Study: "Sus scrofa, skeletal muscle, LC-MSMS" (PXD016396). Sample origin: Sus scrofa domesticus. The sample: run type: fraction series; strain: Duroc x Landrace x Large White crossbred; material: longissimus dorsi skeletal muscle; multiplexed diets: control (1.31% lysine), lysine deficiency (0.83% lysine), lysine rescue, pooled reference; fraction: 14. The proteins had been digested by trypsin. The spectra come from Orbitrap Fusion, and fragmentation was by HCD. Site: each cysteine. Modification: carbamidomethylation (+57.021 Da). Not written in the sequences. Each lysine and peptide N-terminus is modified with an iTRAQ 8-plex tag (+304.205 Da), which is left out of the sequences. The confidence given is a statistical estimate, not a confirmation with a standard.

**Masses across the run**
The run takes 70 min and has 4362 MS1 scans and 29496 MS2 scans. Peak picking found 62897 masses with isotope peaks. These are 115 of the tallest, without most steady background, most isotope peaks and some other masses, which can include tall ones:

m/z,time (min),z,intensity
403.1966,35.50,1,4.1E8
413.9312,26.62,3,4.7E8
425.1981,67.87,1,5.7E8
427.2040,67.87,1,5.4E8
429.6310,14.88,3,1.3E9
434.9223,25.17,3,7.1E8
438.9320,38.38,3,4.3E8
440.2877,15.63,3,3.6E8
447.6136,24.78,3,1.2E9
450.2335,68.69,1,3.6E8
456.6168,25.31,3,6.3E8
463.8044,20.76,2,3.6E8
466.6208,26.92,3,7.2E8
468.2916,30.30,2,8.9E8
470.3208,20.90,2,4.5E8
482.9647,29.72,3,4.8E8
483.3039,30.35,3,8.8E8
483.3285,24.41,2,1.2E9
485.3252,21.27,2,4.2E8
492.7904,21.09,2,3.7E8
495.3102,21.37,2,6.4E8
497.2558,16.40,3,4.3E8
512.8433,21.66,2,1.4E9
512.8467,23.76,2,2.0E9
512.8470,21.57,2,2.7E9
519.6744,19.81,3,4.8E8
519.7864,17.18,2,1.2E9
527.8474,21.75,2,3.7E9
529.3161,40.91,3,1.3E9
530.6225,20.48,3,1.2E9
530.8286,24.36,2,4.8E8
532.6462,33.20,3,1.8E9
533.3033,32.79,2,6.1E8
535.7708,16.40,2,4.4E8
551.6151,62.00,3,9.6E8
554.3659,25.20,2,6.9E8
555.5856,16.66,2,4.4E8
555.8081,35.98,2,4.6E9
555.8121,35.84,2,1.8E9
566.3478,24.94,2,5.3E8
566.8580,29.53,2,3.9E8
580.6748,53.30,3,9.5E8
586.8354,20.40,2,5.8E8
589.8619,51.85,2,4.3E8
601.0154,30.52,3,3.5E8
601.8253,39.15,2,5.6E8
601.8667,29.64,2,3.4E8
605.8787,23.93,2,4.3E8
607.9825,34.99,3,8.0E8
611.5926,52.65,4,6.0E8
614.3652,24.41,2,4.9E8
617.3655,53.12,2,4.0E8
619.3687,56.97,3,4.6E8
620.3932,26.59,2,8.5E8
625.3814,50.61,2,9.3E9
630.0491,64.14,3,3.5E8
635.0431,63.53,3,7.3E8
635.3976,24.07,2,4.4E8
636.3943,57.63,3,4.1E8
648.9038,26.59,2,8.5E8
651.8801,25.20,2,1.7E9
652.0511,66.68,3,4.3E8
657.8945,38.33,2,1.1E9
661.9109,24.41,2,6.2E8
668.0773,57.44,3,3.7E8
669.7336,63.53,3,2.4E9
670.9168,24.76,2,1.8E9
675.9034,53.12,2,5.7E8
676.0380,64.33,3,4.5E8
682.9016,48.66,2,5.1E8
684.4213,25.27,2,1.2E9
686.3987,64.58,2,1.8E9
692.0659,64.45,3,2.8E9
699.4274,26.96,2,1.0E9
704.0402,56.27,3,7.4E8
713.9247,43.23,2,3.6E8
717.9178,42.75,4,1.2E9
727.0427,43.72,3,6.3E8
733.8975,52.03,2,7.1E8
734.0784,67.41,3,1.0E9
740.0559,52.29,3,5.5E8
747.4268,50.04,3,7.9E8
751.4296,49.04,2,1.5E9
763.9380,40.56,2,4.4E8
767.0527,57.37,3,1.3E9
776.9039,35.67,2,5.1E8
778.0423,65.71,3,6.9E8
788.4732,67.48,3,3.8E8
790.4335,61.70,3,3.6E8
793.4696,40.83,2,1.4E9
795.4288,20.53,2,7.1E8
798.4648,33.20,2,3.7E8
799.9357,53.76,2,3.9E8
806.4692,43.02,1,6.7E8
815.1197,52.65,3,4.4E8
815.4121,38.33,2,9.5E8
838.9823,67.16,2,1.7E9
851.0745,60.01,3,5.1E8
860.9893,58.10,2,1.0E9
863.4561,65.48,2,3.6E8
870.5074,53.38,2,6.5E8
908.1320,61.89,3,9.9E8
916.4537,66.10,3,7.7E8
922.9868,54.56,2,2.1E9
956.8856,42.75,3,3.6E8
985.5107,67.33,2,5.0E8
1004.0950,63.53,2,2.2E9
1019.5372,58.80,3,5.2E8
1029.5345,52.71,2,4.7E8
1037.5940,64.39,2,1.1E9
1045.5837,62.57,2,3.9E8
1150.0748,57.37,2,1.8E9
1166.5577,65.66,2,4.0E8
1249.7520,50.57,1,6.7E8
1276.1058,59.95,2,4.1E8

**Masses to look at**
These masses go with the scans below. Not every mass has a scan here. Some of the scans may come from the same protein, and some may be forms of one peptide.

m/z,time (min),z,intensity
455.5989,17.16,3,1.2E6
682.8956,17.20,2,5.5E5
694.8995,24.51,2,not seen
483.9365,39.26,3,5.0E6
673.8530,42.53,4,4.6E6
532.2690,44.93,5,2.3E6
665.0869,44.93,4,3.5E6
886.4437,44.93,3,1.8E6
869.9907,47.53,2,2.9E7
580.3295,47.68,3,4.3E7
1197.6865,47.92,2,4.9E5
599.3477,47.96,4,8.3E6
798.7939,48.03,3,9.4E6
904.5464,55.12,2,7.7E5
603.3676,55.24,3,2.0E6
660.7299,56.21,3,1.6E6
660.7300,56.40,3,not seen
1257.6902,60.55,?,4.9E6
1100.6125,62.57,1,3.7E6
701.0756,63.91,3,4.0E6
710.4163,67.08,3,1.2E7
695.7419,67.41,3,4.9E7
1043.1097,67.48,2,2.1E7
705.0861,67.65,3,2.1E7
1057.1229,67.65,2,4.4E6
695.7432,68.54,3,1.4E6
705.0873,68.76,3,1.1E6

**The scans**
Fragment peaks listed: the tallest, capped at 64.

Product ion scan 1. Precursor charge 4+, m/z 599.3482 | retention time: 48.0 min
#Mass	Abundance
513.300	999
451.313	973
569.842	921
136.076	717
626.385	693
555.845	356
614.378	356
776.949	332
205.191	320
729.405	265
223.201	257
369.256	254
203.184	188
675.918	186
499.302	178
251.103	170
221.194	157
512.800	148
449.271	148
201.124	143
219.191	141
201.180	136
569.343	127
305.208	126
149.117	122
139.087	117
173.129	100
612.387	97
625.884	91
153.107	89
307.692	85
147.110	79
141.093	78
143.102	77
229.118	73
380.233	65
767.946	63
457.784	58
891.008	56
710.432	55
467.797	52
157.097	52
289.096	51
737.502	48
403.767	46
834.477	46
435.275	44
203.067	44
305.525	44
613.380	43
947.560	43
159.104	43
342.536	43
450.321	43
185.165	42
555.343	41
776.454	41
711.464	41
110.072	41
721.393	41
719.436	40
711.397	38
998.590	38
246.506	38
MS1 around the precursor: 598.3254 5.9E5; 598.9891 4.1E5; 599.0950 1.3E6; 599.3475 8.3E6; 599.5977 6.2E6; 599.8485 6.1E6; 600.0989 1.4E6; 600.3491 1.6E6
ID: KCQILVSDIDYK [0.99]
Source protein: SH3 domain-containing protein (A0A8D1MNM1)
Matched peaks:
m/z 136.08: imm. Y
m/z 201.12: int(DI-CO)
m/z 203.07: int(SD)
m/z 229.12: int(DI)
m/z 289.10: int(CQ)
m/z 305.21: whole tag
m/z 307.69: y2 2+
m/z 369.26: b1 2+
m/z 449.27: b2 2+
m/z 451.31: y1
m/z 513.30: b3 2+
m/z 569.84: b4 2+
m/z 614.38: y2
m/z 626.39: b5 2+
m/z 675.92: b6 2+
m/z 710.43: b7-H2O 2+
m/z 711.40: y3-H2O
m/z 719.44: b7 2+
m/z 729.41: y3
m/z 737.50: b1
m/z 767.95: b8-H2O 2+
m/z 776.95: b8 2+
m/z 891.01: b10 2+

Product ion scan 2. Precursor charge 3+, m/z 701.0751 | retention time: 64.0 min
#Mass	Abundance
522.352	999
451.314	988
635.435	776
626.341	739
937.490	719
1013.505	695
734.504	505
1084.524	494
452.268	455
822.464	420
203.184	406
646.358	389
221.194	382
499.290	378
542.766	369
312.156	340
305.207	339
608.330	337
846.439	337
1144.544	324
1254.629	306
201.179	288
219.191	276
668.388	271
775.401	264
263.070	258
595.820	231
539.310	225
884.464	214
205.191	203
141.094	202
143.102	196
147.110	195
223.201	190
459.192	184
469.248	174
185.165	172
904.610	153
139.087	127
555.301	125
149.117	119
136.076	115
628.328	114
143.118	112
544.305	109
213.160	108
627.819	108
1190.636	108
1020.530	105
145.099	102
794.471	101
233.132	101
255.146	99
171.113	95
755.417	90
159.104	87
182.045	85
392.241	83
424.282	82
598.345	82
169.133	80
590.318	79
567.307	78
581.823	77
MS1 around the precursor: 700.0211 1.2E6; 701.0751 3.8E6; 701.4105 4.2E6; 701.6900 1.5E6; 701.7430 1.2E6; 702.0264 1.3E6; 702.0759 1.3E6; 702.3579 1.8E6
ID: FSSPVDM[+15.9949]LGIVLAK [0.99]
Source protein: SH3 domain-containing protein (A0A8D1MNM1)
Matched peaks:
m/z 143.12: int(LG-CO)
m/z 171.11: int(LG)
m/z 185.17: int(IV-CO)
m/z 213.16: int(IV)
m/z 263.07: int(DM[+15.9949])
m/z 312.16: int(PVD)
m/z 424.28: a1
m/z 451.31: y1
m/z 459.19: int(PVDM[+15.9949])
m/z 522.35: y2
m/z 539.31: b2
m/z 598.35: a3
m/z 608.33: b3-H2O
m/z 626.34: b3
m/z 635.44: y3
m/z 734.50: y4
m/z 794.47: a5
m/z 822.46: b5
m/z 904.61: y6
m/z 937.49: b6
m/z 1020.53: b7-CH4SO
m/z 1084.52: b7
m/z 1190.64: b9-CH4SO
m/z 1254.63: b9

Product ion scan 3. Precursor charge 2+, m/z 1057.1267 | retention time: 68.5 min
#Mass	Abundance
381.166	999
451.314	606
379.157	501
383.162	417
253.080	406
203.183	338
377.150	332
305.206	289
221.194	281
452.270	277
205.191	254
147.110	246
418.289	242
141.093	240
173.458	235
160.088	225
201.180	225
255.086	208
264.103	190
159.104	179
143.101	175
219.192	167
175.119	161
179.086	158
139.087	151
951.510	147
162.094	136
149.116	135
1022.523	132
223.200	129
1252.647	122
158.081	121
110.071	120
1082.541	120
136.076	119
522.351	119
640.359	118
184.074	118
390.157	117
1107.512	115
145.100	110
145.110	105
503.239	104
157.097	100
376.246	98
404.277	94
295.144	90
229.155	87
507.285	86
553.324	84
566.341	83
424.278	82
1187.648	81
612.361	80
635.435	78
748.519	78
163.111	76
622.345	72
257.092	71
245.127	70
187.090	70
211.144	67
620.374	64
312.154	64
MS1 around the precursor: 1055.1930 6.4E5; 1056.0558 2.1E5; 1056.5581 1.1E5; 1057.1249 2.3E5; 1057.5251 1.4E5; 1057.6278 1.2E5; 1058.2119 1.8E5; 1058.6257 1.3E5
ID: FTSPVDMLGILLAK [0.99]
Source protein: SH3 domain-containing protein (A0A8D1MNM1)
Matched peaks:
m/z 451.31: y1
m/z 522.35: y2
m/z 553.32: b2
m/z 612.36: a3
m/z 622.35: b3-H2O
m/z 635.44: y3
m/z 640.36: b3
m/z 748.52: y4
m/z 951.51: b6
m/z 1082.54: b7
m/z 1252.65: b9

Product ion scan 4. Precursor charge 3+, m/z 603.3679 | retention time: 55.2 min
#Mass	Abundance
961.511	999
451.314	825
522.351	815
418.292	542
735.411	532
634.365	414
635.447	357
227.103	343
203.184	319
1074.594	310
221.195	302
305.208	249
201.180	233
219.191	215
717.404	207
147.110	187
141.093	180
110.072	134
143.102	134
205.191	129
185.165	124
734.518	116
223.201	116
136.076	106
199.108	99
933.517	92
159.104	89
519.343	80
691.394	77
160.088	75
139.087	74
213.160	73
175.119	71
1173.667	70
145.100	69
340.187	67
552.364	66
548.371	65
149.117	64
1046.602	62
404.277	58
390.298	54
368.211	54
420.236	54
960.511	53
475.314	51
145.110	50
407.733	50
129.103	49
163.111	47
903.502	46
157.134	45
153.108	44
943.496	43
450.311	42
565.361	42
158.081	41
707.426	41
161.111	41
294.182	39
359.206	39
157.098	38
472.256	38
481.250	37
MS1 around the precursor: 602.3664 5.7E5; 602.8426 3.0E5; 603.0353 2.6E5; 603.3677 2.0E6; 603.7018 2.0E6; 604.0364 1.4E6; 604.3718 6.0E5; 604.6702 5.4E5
ID: ITDTPEIVLAK [0.99]
Source protein: SH3 domain-containing protein (A0A8D1MNM1)
Matched peaks:
m/z 185.17: int(IV-CO)
m/z 199.11: int(TP)
m/z 213.16: int(IV)
m/z 227.10: int(PE)
m/z 340.19: int(PEI)
m/z 390.30: a1
m/z 418.29: b1
m/z 451.31: y1
m/z 519.34: b2
m/z 522.35: y2
m/z 634.37: b3
m/z 635.45: y3
m/z 707.43: a4
m/z 717.40: b4-H2O
m/z 734.52: y4
m/z 735.41: b4
m/z 933.52: a6
m/z 943.50: b6-H2O
m/z 961.51: b6
m/z 1046.60: a7
m/z 1074.59: b7
m/z 1173.67: b8

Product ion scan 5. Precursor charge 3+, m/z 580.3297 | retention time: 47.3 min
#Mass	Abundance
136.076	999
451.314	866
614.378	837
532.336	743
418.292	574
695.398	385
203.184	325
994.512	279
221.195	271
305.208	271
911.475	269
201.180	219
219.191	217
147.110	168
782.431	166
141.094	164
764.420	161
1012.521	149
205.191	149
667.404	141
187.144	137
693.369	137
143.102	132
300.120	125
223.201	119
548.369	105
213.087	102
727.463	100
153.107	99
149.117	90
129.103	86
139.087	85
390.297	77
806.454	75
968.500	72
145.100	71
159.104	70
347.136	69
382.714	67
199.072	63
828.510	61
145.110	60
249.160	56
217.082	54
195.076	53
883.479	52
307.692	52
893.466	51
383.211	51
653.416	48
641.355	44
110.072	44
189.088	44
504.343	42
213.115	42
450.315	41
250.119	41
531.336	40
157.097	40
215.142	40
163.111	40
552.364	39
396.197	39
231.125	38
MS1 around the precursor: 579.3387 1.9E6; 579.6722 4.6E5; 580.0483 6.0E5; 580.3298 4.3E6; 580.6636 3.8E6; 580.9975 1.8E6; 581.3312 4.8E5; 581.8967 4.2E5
ID: LNYSETLYK [0.50]; alternatively INYSETLYK [0.50]
Source protein: SH3 domain-containing protein (A0A8D1MNM1)
Matched peaks, assuming the first:
m/z 136.08: imm. Y
m/z 199.07: int(SE-H2O)
m/z 217.08: int(SE)
m/z 307.69: y2 2+
m/z 390.30: a1
m/z 418.29: b1
m/z 451.31: y1
m/z 504.34: a2
m/z 532.34: b2
m/z 614.38: y2
m/z 667.40: a3
m/z 695.40: b3
m/z 727.46: y3
m/z 764.42: b4-H2O
m/z 782.43: b4
m/z 828.51: y4
m/z 883.48: a5
m/z 893.47: b5-H2O
m/z 911.48: b5
m/z 994.51: b6-H2O
m/z 1012.52: b6

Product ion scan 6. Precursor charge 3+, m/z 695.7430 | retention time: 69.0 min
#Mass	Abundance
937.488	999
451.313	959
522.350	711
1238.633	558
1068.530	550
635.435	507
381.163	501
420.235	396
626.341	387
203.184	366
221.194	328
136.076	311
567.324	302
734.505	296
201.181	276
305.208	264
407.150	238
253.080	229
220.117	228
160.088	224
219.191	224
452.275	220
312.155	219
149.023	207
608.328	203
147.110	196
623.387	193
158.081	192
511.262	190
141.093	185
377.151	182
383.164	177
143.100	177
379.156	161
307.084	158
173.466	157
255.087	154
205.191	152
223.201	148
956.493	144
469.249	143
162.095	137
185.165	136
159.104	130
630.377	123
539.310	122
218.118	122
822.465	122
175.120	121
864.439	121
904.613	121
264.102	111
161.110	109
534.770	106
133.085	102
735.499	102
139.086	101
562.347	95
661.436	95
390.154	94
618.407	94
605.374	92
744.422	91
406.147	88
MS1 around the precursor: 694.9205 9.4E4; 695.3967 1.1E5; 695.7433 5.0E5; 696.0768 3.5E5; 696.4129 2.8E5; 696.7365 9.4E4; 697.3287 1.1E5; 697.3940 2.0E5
Against scan 2, this peptide measures about 16.00 Da lighter. Shared peaks include scan 2's b3, b5, b6, y1, y2, y3, y4 and y6. Shifted by that mass: that scan's b7 to 1068.53, b9 to 1238.63.
ID: FSSPVDMLGIVLAK [0.99]
Source protein: SH3 domain-containing protein (A0A8D1MNM1)
Matched peaks:
m/z 312.16: int(PVD)
m/z 451.31: y1
m/z 452.28: b1
m/z 522.35: y2
m/z 539.31: b2
m/z 608.33: b3-H2O
m/z 618.41: y3-NH3
m/z 626.34: b3
m/z 635.44: y3
m/z 734.51: y4
m/z 822.47: b5
m/z 904.61: y6
m/z 937.49: b6
m/z 1068.53: b7
m/z 1238.63: b9

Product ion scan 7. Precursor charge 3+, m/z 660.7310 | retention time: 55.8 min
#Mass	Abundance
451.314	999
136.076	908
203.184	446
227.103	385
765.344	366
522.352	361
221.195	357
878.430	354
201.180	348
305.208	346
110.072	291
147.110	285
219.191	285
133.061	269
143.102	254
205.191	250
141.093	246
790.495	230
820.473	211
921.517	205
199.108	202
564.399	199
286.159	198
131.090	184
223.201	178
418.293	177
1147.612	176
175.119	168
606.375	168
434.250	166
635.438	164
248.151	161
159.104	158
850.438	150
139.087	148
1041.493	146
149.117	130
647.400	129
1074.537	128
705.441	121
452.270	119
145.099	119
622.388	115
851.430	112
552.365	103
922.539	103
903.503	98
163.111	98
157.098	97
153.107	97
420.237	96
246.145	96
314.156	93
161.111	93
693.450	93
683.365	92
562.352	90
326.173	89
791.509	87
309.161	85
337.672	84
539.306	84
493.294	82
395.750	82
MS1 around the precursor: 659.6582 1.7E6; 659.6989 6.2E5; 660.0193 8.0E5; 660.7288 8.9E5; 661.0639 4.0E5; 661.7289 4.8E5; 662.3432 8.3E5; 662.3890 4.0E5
ID: TSIVDTPEVVLAK [0.99]
Source protein: SH3 domain-containing protein (A0A8D1MNM1)
Matched peaks:
m/z 451.31: y1
m/z 493.29: b2
m/z 522.35: y2
m/z 606.38: b3
m/z 635.44: y3
m/z 705.44: b4
m/z 820.47: b5
m/z 903.50: b6-H2O
m/z 921.52: b6
m/z 1147.61: b8

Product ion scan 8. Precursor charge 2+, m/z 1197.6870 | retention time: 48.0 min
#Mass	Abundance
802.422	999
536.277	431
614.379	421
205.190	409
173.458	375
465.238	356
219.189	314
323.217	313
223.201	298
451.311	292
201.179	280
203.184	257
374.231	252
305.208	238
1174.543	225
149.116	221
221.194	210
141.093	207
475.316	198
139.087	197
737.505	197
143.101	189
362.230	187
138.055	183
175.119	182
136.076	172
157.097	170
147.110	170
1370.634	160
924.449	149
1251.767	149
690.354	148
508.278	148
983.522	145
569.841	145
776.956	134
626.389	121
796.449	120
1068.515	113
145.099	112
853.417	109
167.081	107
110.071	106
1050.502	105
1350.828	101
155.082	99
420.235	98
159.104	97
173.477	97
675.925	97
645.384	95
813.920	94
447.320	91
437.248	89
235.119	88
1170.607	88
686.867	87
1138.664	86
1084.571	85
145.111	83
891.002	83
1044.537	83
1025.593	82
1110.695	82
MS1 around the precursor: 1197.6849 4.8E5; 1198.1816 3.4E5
The same neutral mass as scan 1, in a different charge state and at about the same time. Shared peaks include that scan's b1, b6 2+, b8 2+, b10 2+, y1 and y2.
ID: KCQILVSDIDYK [0.99]
Source protein: SH3 domain-containing protein (A0A8D1MNM1)
Matched peaks:
m/z 136.08: imm. Y
m/z 305.21: whole tag
m/z 451.31: y1
m/z 614.38: y2
m/z 675.93: b6 2+
m/z 737.51: b1
m/z 776.96: b8 2+
m/z 891.00: b10 2+
m/z 1025.59: b3
m/z 1044.54: y6
m/z 1138.66: b4
m/z 1251.77: b5
m/z 1350.83: b6

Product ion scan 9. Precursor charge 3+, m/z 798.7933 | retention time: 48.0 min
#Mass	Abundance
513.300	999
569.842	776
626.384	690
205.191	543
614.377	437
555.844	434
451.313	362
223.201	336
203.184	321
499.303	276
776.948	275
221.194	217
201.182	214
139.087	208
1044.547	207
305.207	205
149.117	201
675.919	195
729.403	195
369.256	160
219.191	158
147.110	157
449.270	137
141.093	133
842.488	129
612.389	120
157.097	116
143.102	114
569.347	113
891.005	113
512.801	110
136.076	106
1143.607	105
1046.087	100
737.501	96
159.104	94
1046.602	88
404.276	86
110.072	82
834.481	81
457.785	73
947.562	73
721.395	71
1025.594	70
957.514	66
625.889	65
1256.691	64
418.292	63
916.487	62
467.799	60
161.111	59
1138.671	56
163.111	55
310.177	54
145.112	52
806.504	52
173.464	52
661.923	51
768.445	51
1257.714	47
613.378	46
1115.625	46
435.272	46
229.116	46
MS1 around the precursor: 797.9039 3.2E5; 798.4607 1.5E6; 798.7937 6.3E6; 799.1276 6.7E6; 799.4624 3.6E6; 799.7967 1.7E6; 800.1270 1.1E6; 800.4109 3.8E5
Same neutral mass as scan 8, at another charge and at about the same time. Recurring here: that scan's b3, b4, b6 2+, b8 2+, b10 2+, y1, y2 and y6.
ID: KCQILVSDIDYK [0.99]
Source protein: SH3 domain-containing protein (A0A8D1MNM1)
Matched peaks:
m/z 136.08: imm. Y
m/z 229.12: int(DI)
m/z 369.26: b1 2+
m/z 449.27: b2 2+
m/z 451.31: y1
m/z 513.30: b3 2+
m/z 569.84: b4 2+
m/z 614.38: y2
m/z 626.38: b5 2+
m/z 675.92: b6 2+
m/z 729.40: y3
m/z 737.50: b1
m/z 768.45: b8-NH3 2+
m/z 776.95: b8 2+
m/z 842.49: y4
m/z 891.01: b10 2+
m/z 957.51: y5
m/z 1025.59: b3
m/z 1044.55: y6
m/z 1138.67: b4
m/z 1143.61: y7
m/z 1256.69: y8

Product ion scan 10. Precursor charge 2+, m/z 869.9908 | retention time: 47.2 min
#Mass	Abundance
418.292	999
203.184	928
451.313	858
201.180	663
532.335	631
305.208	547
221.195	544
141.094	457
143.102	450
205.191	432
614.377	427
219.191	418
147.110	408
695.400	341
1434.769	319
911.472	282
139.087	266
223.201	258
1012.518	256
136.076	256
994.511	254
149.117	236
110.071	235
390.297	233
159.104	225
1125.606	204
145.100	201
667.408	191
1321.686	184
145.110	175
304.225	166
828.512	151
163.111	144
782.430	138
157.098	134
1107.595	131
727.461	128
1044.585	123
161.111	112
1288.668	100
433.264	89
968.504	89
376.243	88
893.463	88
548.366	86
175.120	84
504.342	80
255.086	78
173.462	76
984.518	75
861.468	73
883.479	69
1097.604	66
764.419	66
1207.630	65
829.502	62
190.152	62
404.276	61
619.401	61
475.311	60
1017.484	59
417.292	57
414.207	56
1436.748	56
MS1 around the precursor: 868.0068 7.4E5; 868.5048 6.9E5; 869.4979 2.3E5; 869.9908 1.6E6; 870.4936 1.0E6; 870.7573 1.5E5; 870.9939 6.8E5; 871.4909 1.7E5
ID: LNYSETLYK [0.50]; alternatively INYSETLYK [0.50]
Source protein: SH3 domain-containing protein (A0A8D1MNM1)
Matched peaks, assuming the first:
m/z 136.08: imm. Y
m/z 390.30: a1
m/z 418.29: b1
m/z 451.31: y1
m/z 504.34: a2
m/z 532.34: b2
m/z 614.38: y2
m/z 667.41: a3
m/z 695.40: b3
m/z 727.46: y3
m/z 764.42: b4-H2O
m/z 782.43: b4
m/z 828.51: y4
m/z 861.47: precursor-NH3 2+
m/z 883.48: a5
m/z 893.46: b5-H2O
m/z 911.47: b5
m/z 984.52: a6
m/z 994.51: b6-H2O
m/z 1012.52: b6
m/z 1044.59: y6
m/z 1097.60: a7
m/z 1107.60: b7-H2O
m/z 1125.61: b7
m/z 1207.63: y7
m/z 1288.67: b8
m/z 1321.69: y8

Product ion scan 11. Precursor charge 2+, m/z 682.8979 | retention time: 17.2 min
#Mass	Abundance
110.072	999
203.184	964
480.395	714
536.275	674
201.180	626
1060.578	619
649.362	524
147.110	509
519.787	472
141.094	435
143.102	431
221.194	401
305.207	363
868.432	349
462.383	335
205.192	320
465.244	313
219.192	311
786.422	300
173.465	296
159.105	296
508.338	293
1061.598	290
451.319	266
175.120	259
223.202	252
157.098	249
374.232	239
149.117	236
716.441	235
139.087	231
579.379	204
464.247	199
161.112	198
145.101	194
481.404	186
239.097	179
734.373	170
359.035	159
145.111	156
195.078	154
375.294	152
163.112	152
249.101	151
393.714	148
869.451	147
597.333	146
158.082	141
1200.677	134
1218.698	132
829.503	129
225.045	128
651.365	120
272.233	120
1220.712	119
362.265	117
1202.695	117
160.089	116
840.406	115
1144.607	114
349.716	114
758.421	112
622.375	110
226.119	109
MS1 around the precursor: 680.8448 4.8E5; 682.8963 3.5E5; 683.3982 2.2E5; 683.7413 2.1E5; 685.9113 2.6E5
ID: CAIHAGK [0.98]
Source protein: SH3 domain-containing protein (A0A8D1MNM1)
Matched peaks:
m/z 110.07: imm. H
m/z 393.71: b4 2+
m/z 451.32: y1
m/z 465.24: b1
m/z 508.34: y2
m/z 536.28: b2
m/z 579.38: y3
m/z 649.36: b3
m/z 716.44: y4
m/z 786.42: b4

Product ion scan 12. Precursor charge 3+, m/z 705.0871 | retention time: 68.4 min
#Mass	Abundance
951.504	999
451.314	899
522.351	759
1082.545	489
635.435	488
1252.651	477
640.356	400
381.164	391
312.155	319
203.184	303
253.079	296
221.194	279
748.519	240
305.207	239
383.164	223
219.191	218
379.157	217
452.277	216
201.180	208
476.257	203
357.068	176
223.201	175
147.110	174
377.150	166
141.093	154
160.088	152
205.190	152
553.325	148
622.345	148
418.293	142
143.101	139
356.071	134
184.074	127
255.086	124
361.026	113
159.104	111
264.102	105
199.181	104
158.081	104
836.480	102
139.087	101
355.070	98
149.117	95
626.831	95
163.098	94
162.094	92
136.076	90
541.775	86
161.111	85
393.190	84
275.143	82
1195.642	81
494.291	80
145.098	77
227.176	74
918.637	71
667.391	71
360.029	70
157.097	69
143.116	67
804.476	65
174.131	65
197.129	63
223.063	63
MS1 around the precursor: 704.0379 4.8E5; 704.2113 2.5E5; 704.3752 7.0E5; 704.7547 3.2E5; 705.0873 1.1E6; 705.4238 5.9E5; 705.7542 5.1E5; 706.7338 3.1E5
The same neutral mass as scan 3, at another charge and at about the same time. Shared peaks include that scan's b3, b6, b7, b9, y1, y2, y3 and y4.
ID: FTSPVDMLGILLAK [0.99]
Source protein: SH3 domain-containing protein (A0A8D1MNM1)
Matched peaks:
m/z 197.13: int(PV)
m/z 199.18: int(IL-CO)
m/z 227.18: int(IL)
m/z 312.16: int(PVD)
m/z 451.31: y1
m/z 452.28: b1
m/z 522.35: y2
m/z 553.33: b2
m/z 622.35: b3-H2O
m/z 635.44: y3
m/z 640.36: b3
m/z 748.52: y4
m/z 836.48: b5
m/z 951.50: b6
m/z 1082.55: b7
m/z 1195.64: b8
m/z 1252.65: b9

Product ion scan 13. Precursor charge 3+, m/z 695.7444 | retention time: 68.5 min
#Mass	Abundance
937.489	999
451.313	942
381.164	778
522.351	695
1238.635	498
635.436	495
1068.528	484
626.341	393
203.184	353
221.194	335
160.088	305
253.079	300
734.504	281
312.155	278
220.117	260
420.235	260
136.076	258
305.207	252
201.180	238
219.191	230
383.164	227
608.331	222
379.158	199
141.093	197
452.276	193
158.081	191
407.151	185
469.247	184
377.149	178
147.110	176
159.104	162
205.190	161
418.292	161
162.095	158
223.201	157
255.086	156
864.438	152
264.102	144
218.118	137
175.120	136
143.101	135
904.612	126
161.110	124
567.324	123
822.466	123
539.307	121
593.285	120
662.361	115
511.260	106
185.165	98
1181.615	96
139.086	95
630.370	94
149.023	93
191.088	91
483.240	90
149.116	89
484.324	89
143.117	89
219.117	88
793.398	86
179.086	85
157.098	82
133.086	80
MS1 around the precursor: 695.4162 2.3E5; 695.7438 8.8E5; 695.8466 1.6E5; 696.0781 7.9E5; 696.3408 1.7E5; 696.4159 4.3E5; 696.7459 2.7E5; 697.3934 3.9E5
The same precursor as scan 6 and at about the same time. Recurring here: that scan's b6, b7, b9, y1, y2, y3, y4 and y6.
ID: FSSPVDMLGIVLAK [0.99]
Source protein: SH3 domain-containing protein (A0A8D1MNM1)
Matched peaks:
m/z 312.16: int(PVD)
m/z 451.31: y1
m/z 452.28: b1
m/z 522.35: y2
m/z 539.31: b2
m/z 608.33: b3-H2O
m/z 626.34: b3
m/z 635.44: y3
m/z 734.50: y4
m/z 822.47: b5
m/z 904.61: y6
m/z 937.49: b6
m/z 1068.53: b7
m/z 1181.62: b8
m/z 1238.64: b9

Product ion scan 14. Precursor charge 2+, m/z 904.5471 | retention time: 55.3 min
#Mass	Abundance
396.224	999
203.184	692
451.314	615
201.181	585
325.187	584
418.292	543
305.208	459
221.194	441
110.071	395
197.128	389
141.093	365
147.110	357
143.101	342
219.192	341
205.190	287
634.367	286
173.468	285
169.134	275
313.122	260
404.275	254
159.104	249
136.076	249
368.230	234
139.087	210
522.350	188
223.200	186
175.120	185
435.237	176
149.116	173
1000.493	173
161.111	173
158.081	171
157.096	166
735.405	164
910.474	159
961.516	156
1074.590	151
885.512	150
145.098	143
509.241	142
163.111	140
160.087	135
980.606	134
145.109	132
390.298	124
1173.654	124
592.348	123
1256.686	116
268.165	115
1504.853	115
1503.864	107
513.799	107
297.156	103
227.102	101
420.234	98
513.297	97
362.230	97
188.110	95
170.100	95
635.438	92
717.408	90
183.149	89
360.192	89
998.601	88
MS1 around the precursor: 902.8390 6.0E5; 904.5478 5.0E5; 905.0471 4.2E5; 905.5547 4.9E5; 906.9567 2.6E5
Same neutral mass as scan 4, at another charge and at about the same time. Recurring here: scan 4's b3, b4, b6, b7, b8, y1, y2 and y3.
ID: ITDTPEIVLAK [0.99]
Source protein: SH3 domain-containing protein (A0A8D1MNM1)
Matched peaks:
m/z 305.21: whole tag
m/z 390.30: a1
m/z 418.29: b1
m/z 451.31: y1
m/z 522.35: y2
m/z 634.37: b3
m/z 635.44: y3
m/z 717.41: b4-H2O
m/z 735.41: b4
m/z 961.52: b6
m/z 1074.59: b7
m/z 1173.65: b8

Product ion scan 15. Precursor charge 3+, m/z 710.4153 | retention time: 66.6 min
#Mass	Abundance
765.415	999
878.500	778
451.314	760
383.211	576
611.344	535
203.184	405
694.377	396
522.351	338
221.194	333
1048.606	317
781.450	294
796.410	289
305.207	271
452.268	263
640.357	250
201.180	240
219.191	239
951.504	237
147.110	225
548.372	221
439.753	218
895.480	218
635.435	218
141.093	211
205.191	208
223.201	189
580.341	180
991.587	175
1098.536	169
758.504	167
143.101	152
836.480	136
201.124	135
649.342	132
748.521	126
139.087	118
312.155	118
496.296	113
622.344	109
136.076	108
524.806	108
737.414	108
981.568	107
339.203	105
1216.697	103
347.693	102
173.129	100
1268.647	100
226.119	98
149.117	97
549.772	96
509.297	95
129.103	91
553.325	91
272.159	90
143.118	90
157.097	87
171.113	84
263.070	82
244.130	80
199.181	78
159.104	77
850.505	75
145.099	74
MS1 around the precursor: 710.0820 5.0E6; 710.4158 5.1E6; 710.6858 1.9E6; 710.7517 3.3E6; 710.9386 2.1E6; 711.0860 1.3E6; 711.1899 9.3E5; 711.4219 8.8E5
Against scan 12, the neutral mass is about 15.98 Da heavier. Shared peaks include that scan's b2, b3, b5, b6, y1, y2, y3 and y4. Shifted by that mass: that scan's b7 to 1098.54, b9 to 1268.65.
ID: FTSPVDM[+15.9949]LGILLAK [0.99]
Source protein: SH3 domain-containing protein (A0A8D1MNM1)
Matched peaks:
m/z 451.31: y1
m/z 522.35: y2
m/z 553.33: b2
m/z 622.34: b3-H2O
m/z 635.44: y3
m/z 640.36: b3
m/z 737.41: b4
m/z 748.52: y4
m/z 836.48: b5
m/z 951.50: b6
m/z 1098.54: b7
m/z 1268.65: b9
Likely co-fragmented peptide: FGANAILGVSLAVCK, 3+, precursor 710.09. Ions: b2 509.30, y2 611.34, b4 694.38, b5 765.42, y4 781.45, b6 878.50, y6 981.57, b7 991.59, b8 1048.61

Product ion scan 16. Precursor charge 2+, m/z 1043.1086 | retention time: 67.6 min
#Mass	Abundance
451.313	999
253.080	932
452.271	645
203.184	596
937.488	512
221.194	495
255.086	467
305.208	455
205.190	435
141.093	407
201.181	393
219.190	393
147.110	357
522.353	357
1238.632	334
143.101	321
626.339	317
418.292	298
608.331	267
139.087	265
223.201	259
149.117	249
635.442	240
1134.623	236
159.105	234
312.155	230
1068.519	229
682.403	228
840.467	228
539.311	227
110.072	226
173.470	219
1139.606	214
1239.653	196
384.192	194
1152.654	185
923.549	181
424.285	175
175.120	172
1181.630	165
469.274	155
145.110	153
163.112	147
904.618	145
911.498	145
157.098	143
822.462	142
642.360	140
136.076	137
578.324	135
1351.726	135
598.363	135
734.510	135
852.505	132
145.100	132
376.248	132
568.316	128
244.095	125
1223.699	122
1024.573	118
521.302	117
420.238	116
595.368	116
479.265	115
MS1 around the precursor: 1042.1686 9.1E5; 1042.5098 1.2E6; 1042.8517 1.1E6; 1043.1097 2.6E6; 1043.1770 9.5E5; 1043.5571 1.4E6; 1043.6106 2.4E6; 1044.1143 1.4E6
Same neutral mass as scan 6, in a different charge state. The peaks in common include that scan's b6, b7, b9, y1, y2, y3, y4 and y6.
ID: FSSPVDMLGIVLAK [0.99]
Source protein: SH3 domain-containing protein (A0A8D1MNM1)
Matched peaks:
m/z 312.16: int(PVD)
m/z 424.29: a1
m/z 451.31: y1
m/z 521.30: b2-H2O
m/z 522.35: y2
m/z 539.31: b2
m/z 608.33: b3-H2O
m/z 626.34: b3
m/z 635.44: y3
m/z 734.51: y4
m/z 822.46: b5
m/z 904.62: y6
m/z 937.49: b6
m/z 1068.52: b7
m/z 1181.63: b8
m/z 1238.63: b9
m/z 1351.73: b10

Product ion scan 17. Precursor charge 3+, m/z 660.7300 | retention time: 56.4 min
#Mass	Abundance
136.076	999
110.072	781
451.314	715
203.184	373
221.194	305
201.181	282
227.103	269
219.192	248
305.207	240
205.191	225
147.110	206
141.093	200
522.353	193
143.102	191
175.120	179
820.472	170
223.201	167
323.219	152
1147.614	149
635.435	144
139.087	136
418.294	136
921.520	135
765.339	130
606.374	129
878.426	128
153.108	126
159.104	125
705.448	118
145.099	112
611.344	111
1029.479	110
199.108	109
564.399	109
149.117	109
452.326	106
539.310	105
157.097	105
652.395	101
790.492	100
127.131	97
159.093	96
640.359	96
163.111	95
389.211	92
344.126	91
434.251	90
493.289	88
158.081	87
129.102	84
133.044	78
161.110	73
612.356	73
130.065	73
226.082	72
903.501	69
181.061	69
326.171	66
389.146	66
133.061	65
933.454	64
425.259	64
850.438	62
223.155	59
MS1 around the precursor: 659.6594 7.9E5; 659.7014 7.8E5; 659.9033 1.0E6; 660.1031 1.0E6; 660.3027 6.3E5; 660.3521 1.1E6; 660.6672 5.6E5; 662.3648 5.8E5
The same precursor as scan 7. The peaks in common include that scan's b3, b4, b5, b6, b8, y1, y2 and y3.
ID: TSIVDTPEVVLAK [0.99]
Source protein: SH3 domain-containing protein (A0A8D1MNM1)
Matched peaks:
m/z 451.31: y1
m/z 493.29: b2
m/z 522.35: y2
m/z 606.37: b3
m/z 635.44: y3
m/z 705.45: b4
m/z 820.47: b5
m/z 903.50: b6-H2O
m/z 921.52: b6
m/z 1147.61: b8

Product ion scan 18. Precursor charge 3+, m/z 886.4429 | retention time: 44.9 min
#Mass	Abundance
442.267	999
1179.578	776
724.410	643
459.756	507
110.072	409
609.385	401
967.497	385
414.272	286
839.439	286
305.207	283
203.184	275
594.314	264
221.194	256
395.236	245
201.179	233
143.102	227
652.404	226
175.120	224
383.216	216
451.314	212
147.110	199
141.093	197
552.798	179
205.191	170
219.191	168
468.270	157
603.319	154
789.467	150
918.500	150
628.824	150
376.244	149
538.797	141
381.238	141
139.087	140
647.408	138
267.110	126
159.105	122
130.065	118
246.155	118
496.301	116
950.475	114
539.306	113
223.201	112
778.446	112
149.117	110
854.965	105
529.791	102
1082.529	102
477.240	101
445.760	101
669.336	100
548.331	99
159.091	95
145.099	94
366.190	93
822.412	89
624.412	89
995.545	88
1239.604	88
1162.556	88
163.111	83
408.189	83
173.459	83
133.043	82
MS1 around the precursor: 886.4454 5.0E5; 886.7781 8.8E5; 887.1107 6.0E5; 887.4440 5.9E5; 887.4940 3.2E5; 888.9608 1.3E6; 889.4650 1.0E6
ID: HPLHEWTCLPDQN[+0.9840]DIIHAR [0.99]
Source protein: SH3 domain-containing protein (A0A8D1MNM1)
Matched peaks:
m/z 110.07: imm. H
m/z 133.04: imm. C(cam)
m/z 159.09: imm. W
m/z 175.12: y1
m/z 246.16: y2
m/z 267.11: int(HE)
m/z 366.19: y3-NH3
m/z 383.22: y3
m/z 395.24: b4 2+
m/z 414.27: a1
m/z 442.27: b1
m/z 459.76: b5 2+
m/z 496.30: y4
m/z 552.80: b6 2+
m/z 594.31: b7-H2O 2+
m/z 603.32: b7 2+
m/z 609.39: y5
m/z 624.41: a3
m/z 652.40: b3
m/z 724.41: y6
m/z 789.47: b4
m/z 822.41: y7-NH3
m/z 839.44: y7
m/z 918.50: b5
m/z 950.48: y8-NH3
m/z 967.50: y8
m/z 1082.53: y9
m/z 1162.56: y10-NH3
m/z 1179.58: y10

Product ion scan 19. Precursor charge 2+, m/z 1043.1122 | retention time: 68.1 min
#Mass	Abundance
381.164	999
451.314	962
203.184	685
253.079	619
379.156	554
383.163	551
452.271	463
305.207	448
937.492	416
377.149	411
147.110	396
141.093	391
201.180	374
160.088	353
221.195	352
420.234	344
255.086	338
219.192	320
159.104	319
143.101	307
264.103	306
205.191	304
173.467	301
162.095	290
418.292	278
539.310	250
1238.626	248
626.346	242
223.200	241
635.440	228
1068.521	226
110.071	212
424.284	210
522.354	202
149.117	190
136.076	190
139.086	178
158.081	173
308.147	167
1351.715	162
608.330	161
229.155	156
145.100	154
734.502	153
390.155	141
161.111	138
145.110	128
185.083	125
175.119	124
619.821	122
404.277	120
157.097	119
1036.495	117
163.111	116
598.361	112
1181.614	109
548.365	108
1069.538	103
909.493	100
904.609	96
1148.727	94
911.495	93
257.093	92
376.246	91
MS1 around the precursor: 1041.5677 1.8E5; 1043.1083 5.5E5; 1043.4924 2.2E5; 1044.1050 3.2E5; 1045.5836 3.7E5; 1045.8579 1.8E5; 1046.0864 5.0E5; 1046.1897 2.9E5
The same neutral mass as scan 13, in a different charge state and at about the same time. Shared peaks include that scan's b7, b8, b9, y1, y2, y3, y4 and y6.
ID: FSSPVDMLGIVLAK [0.99]
Source protein: SH3 domain-containing protein (A0A8D1MNM1)
Matched peaks:
m/z 424.28: a1
m/z 451.31: y1
m/z 452.27: b1
m/z 522.35: y2
m/z 539.31: b2
m/z 608.33: b3-H2O
m/z 626.35: b3
m/z 635.44: y3
m/z 734.50: y4
m/z 904.61: y6
m/z 909.49: a6
m/z 937.49: b6
m/z 1068.52: b7
m/z 1148.73: y8
m/z 1181.61: b8
m/z 1238.63: b9
m/z 1351.72: b10

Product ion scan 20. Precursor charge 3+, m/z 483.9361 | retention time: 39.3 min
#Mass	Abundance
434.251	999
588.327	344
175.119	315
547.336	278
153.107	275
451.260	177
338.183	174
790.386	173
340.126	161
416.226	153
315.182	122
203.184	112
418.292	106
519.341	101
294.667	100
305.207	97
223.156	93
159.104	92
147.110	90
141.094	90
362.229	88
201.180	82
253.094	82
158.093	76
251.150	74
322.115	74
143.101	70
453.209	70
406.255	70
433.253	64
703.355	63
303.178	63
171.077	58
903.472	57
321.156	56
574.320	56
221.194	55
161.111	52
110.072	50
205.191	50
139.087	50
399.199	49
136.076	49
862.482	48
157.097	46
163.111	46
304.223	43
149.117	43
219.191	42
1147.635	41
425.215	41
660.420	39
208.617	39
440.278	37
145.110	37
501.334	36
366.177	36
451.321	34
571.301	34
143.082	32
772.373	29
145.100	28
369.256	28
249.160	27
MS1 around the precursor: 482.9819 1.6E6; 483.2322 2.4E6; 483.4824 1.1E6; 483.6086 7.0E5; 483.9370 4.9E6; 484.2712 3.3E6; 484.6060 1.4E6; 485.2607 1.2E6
ID: EILSDHIYR [0.99]
Source protein: SH3 domain-containing protein (A0A8D1MNM1)
Matched peaks:
m/z 110.07: imm. H
m/z 136.08: imm. Y
m/z 158.09: y1-NH3
m/z 175.12: y1
m/z 223.16: int(HI-CO)
m/z 251.15: int(HI)
m/z 253.09: int(DH)
m/z 294.67: y4 2+
m/z 321.16: y2-NH3
m/z 322.12: int(SDH-H2O)
m/z 338.18: y2
m/z 340.13: int(SDH)
m/z 366.18: int(DHI)
m/z 406.26: a1
m/z 433.25: y3-H2O
m/z 434.25: b1
m/z 451.26: y3
m/z 453.21: int(LSDH)
m/z 519.34: a2
m/z 547.34: b2
m/z 571.30: y4-NH3
m/z 588.33: y4
m/z 660.42: b3
m/z 703.36: y5
m/z 772.37: y6-H2O
m/z 790.39: y6
m/z 862.48: b5
m/z 903.47: y7

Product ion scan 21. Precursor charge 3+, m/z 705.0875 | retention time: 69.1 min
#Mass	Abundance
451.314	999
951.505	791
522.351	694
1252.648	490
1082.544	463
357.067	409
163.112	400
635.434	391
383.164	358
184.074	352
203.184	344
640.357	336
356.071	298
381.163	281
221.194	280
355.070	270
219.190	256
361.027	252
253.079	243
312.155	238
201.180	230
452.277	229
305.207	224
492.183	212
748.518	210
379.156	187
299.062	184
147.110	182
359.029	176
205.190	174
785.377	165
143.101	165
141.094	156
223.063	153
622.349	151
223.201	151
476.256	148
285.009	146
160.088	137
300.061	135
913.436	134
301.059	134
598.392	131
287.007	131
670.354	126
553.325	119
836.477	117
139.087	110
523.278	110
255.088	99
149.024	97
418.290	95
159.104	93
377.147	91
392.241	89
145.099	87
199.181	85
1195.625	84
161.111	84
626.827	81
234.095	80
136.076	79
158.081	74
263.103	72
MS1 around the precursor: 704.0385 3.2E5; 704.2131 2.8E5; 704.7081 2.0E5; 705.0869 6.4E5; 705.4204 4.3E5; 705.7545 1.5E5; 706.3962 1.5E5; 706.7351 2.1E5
The same precursor as scan 12. Shared peaks include scan 12's b6, b7, b8, b9, y1, y2, y3 and y4.
ID: FTSPVDMLGILLAK [0.99]
Source protein: SH3 domain-containing protein (A0A8D1MNM1)
Matched peaks:
m/z 312.16: int(PVD)
m/z 451.31: y1
m/z 452.28: b1
m/z 522.35: y2
m/z 553.33: b2
m/z 622.35: b3-H2O
m/z 635.43: y3
m/z 640.36: b3
m/z 748.52: y4
m/z 836.48: b5
m/z 951.51: b6
m/z 1082.54: b7
m/z 1195.63: b8
m/z 1252.65: b9

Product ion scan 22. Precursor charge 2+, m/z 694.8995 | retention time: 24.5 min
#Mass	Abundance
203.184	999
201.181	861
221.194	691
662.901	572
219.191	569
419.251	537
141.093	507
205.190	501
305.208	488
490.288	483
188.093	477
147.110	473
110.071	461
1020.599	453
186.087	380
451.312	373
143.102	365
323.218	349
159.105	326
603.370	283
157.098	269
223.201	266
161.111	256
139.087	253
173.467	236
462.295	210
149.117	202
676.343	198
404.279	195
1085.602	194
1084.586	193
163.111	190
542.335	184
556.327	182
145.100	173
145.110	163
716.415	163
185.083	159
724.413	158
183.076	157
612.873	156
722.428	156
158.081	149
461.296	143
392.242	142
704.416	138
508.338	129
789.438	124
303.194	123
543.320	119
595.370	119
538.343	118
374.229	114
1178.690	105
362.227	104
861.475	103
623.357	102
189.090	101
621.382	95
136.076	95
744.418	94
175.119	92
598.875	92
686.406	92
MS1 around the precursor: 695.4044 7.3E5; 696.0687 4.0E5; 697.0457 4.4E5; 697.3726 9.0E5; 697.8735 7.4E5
ID: NALTM[+15.9949]SK [0.90]
Source protein: SH3 domain-containing protein (A0A8D1MNM1)
Matched peaks:
m/z 305.21: whole tag
m/z 419.25: b1
m/z 451.31: y1
m/z 462.30: a2
m/z 490.29: b2
m/z 538.34: y2
m/z 603.37: b3
m/z 621.38: y3-CH4SO
m/z 662.90: precursor-CH4SO 2+
m/z 686.41: b4-H2O
m/z 704.42: b4
m/z 722.43: y4-CH4SO

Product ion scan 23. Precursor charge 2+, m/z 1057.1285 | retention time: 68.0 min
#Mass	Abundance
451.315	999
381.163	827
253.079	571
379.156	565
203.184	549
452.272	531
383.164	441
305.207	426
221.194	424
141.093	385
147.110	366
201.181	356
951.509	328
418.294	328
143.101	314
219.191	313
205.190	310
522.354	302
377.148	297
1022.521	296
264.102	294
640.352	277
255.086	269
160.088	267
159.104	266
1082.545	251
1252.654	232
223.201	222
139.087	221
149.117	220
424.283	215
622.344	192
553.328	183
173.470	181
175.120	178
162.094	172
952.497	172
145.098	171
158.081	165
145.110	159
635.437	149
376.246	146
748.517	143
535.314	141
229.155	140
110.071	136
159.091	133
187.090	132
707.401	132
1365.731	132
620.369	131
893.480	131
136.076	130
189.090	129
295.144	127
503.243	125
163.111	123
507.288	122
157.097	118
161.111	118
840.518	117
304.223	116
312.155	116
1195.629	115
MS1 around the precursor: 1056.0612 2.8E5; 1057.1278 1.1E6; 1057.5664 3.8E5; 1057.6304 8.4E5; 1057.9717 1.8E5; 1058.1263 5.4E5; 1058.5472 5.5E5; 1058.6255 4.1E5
The same neutral mass as scan 21, in a different charge state. The peaks in common include scan 21's b6, b7, b8, b9, y1, y2, y3 and y4.
ID: FTSPVDMLGILLAK [0.99]
Source protein: SH3 domain-containing protein (A0A8D1MNM1)
Matched peaks:
m/z 312.16: int(PVD)
m/z 424.28: a1
m/z 451.32: y1
m/z 522.35: y2
m/z 535.31: b2-H2O
m/z 553.33: b2
m/z 622.34: b3-H2O
m/z 635.44: y3
m/z 640.35: b3
m/z 748.52: y4
m/z 951.51: b6
m/z 1082.55: b7
m/z 1195.63: b8
m/z 1252.65: b9
m/z 1365.73: b10

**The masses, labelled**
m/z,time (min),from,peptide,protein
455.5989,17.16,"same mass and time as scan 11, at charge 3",CAIHAGK,SH3 domain-containing protein (A0A8D1MNM1)
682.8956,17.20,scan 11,CAIHAGK,SH3 domain-containing protein (A0A8D1MNM1)
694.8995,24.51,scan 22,NALTM[+15.9949]SK,SH3 domain-containing protein (A0A8D1MNM1)
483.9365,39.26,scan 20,EILSDHIYR,SH3 domain-containing protein (A0A8D1MNM1)
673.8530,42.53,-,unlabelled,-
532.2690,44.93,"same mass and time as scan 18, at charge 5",HPLHEWTCLPDQN[+0.9840]DIIHAR,SH3 domain-containing protein (A0A8D1MNM1)
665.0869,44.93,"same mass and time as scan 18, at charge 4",HPLHEWTCLPDQN[+0.9840]DIIHAR,SH3 domain-containing protein (A0A8D1MNM1)
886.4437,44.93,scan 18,HPLHEWTCLPDQN[+0.9840]DIIHAR,SH3 domain-containing protein (A0A8D1MNM1)
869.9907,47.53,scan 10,LNYSETLYK (I or L uncertain),SH3 domain-containing protein (A0A8D1MNM1)
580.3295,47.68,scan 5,LNYSETLYK (I or L uncertain),SH3 domain-containing protein (A0A8D1MNM1)
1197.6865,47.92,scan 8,KCQILVSDIDYK,SH3 domain-containing protein (A0A8D1MNM1)
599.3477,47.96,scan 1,KCQILVSDIDYK,SH3 domain-containing protein (A0A8D1MNM1)
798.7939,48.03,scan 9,KCQILVSDIDYK,SH3 domain-containing protein (A0A8D1MNM1)
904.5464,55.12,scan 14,ITDTPEIVLAK,SH3 domain-containing protein (A0A8D1MNM1)
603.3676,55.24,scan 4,ITDTPEIVLAK,SH3 domain-containing protein (A0A8D1MNM1)
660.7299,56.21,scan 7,TSIVDTPEVVLAK,SH3 domain-containing protein (A0A8D1MNM1)
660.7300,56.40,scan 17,TSIVDTPEVVLAK,SH3 domain-containing protein (A0A8D1MNM1)
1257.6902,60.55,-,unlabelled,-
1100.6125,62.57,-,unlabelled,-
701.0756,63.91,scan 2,FSSPVDM[+15.9949]LGIVLAK,SH3 domain-containing protein (A0A8D1MNM1)
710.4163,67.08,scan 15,FTSPVDM[+15.9949]LGILLAK,SH3 domain-containing protein (A0A8D1MNM1)
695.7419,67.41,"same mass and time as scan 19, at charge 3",FSSPVDMLGIVLAK,SH3 domain-containing protein (A0A8D1MNM1)
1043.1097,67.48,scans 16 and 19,FSSPVDMLGIVLAK,SH3 domain-containing protein (A0A8D1MNM1)
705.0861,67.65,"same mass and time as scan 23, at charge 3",FTSPVDMLGILLAK,SH3 domain-containing protein (A0A8D1MNM1)
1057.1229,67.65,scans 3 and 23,FTSPVDMLGILLAK,SH3 domain-containing protein (A0A8D1MNM1)
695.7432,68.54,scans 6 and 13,FSSPVDMLGIVLAK,SH3 domain-containing protein (A0A8D1MNM1)
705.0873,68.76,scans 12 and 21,FTSPVDMLGILLAK,SH3 domain-containing protein (A0A8D1MNM1)

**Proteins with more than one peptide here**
- Scans 1, 2, 3, 4, 5, 6, 7, 8, 9, 10, 11, 12, 13, 14, 15, 16, 17, 18, 19, 20, 21, 22 and 23: 10 peptides of SH3 domain-containing protein (A0A8D1MNM1). These scans cover residues 2989-2997, 3095-3106, 3164-3172, 3324-3337, 3350-3368, 3669-3679, 3681-3687, 3786-3792, 3810-3823 and 3910-3922 of its 6666 residues.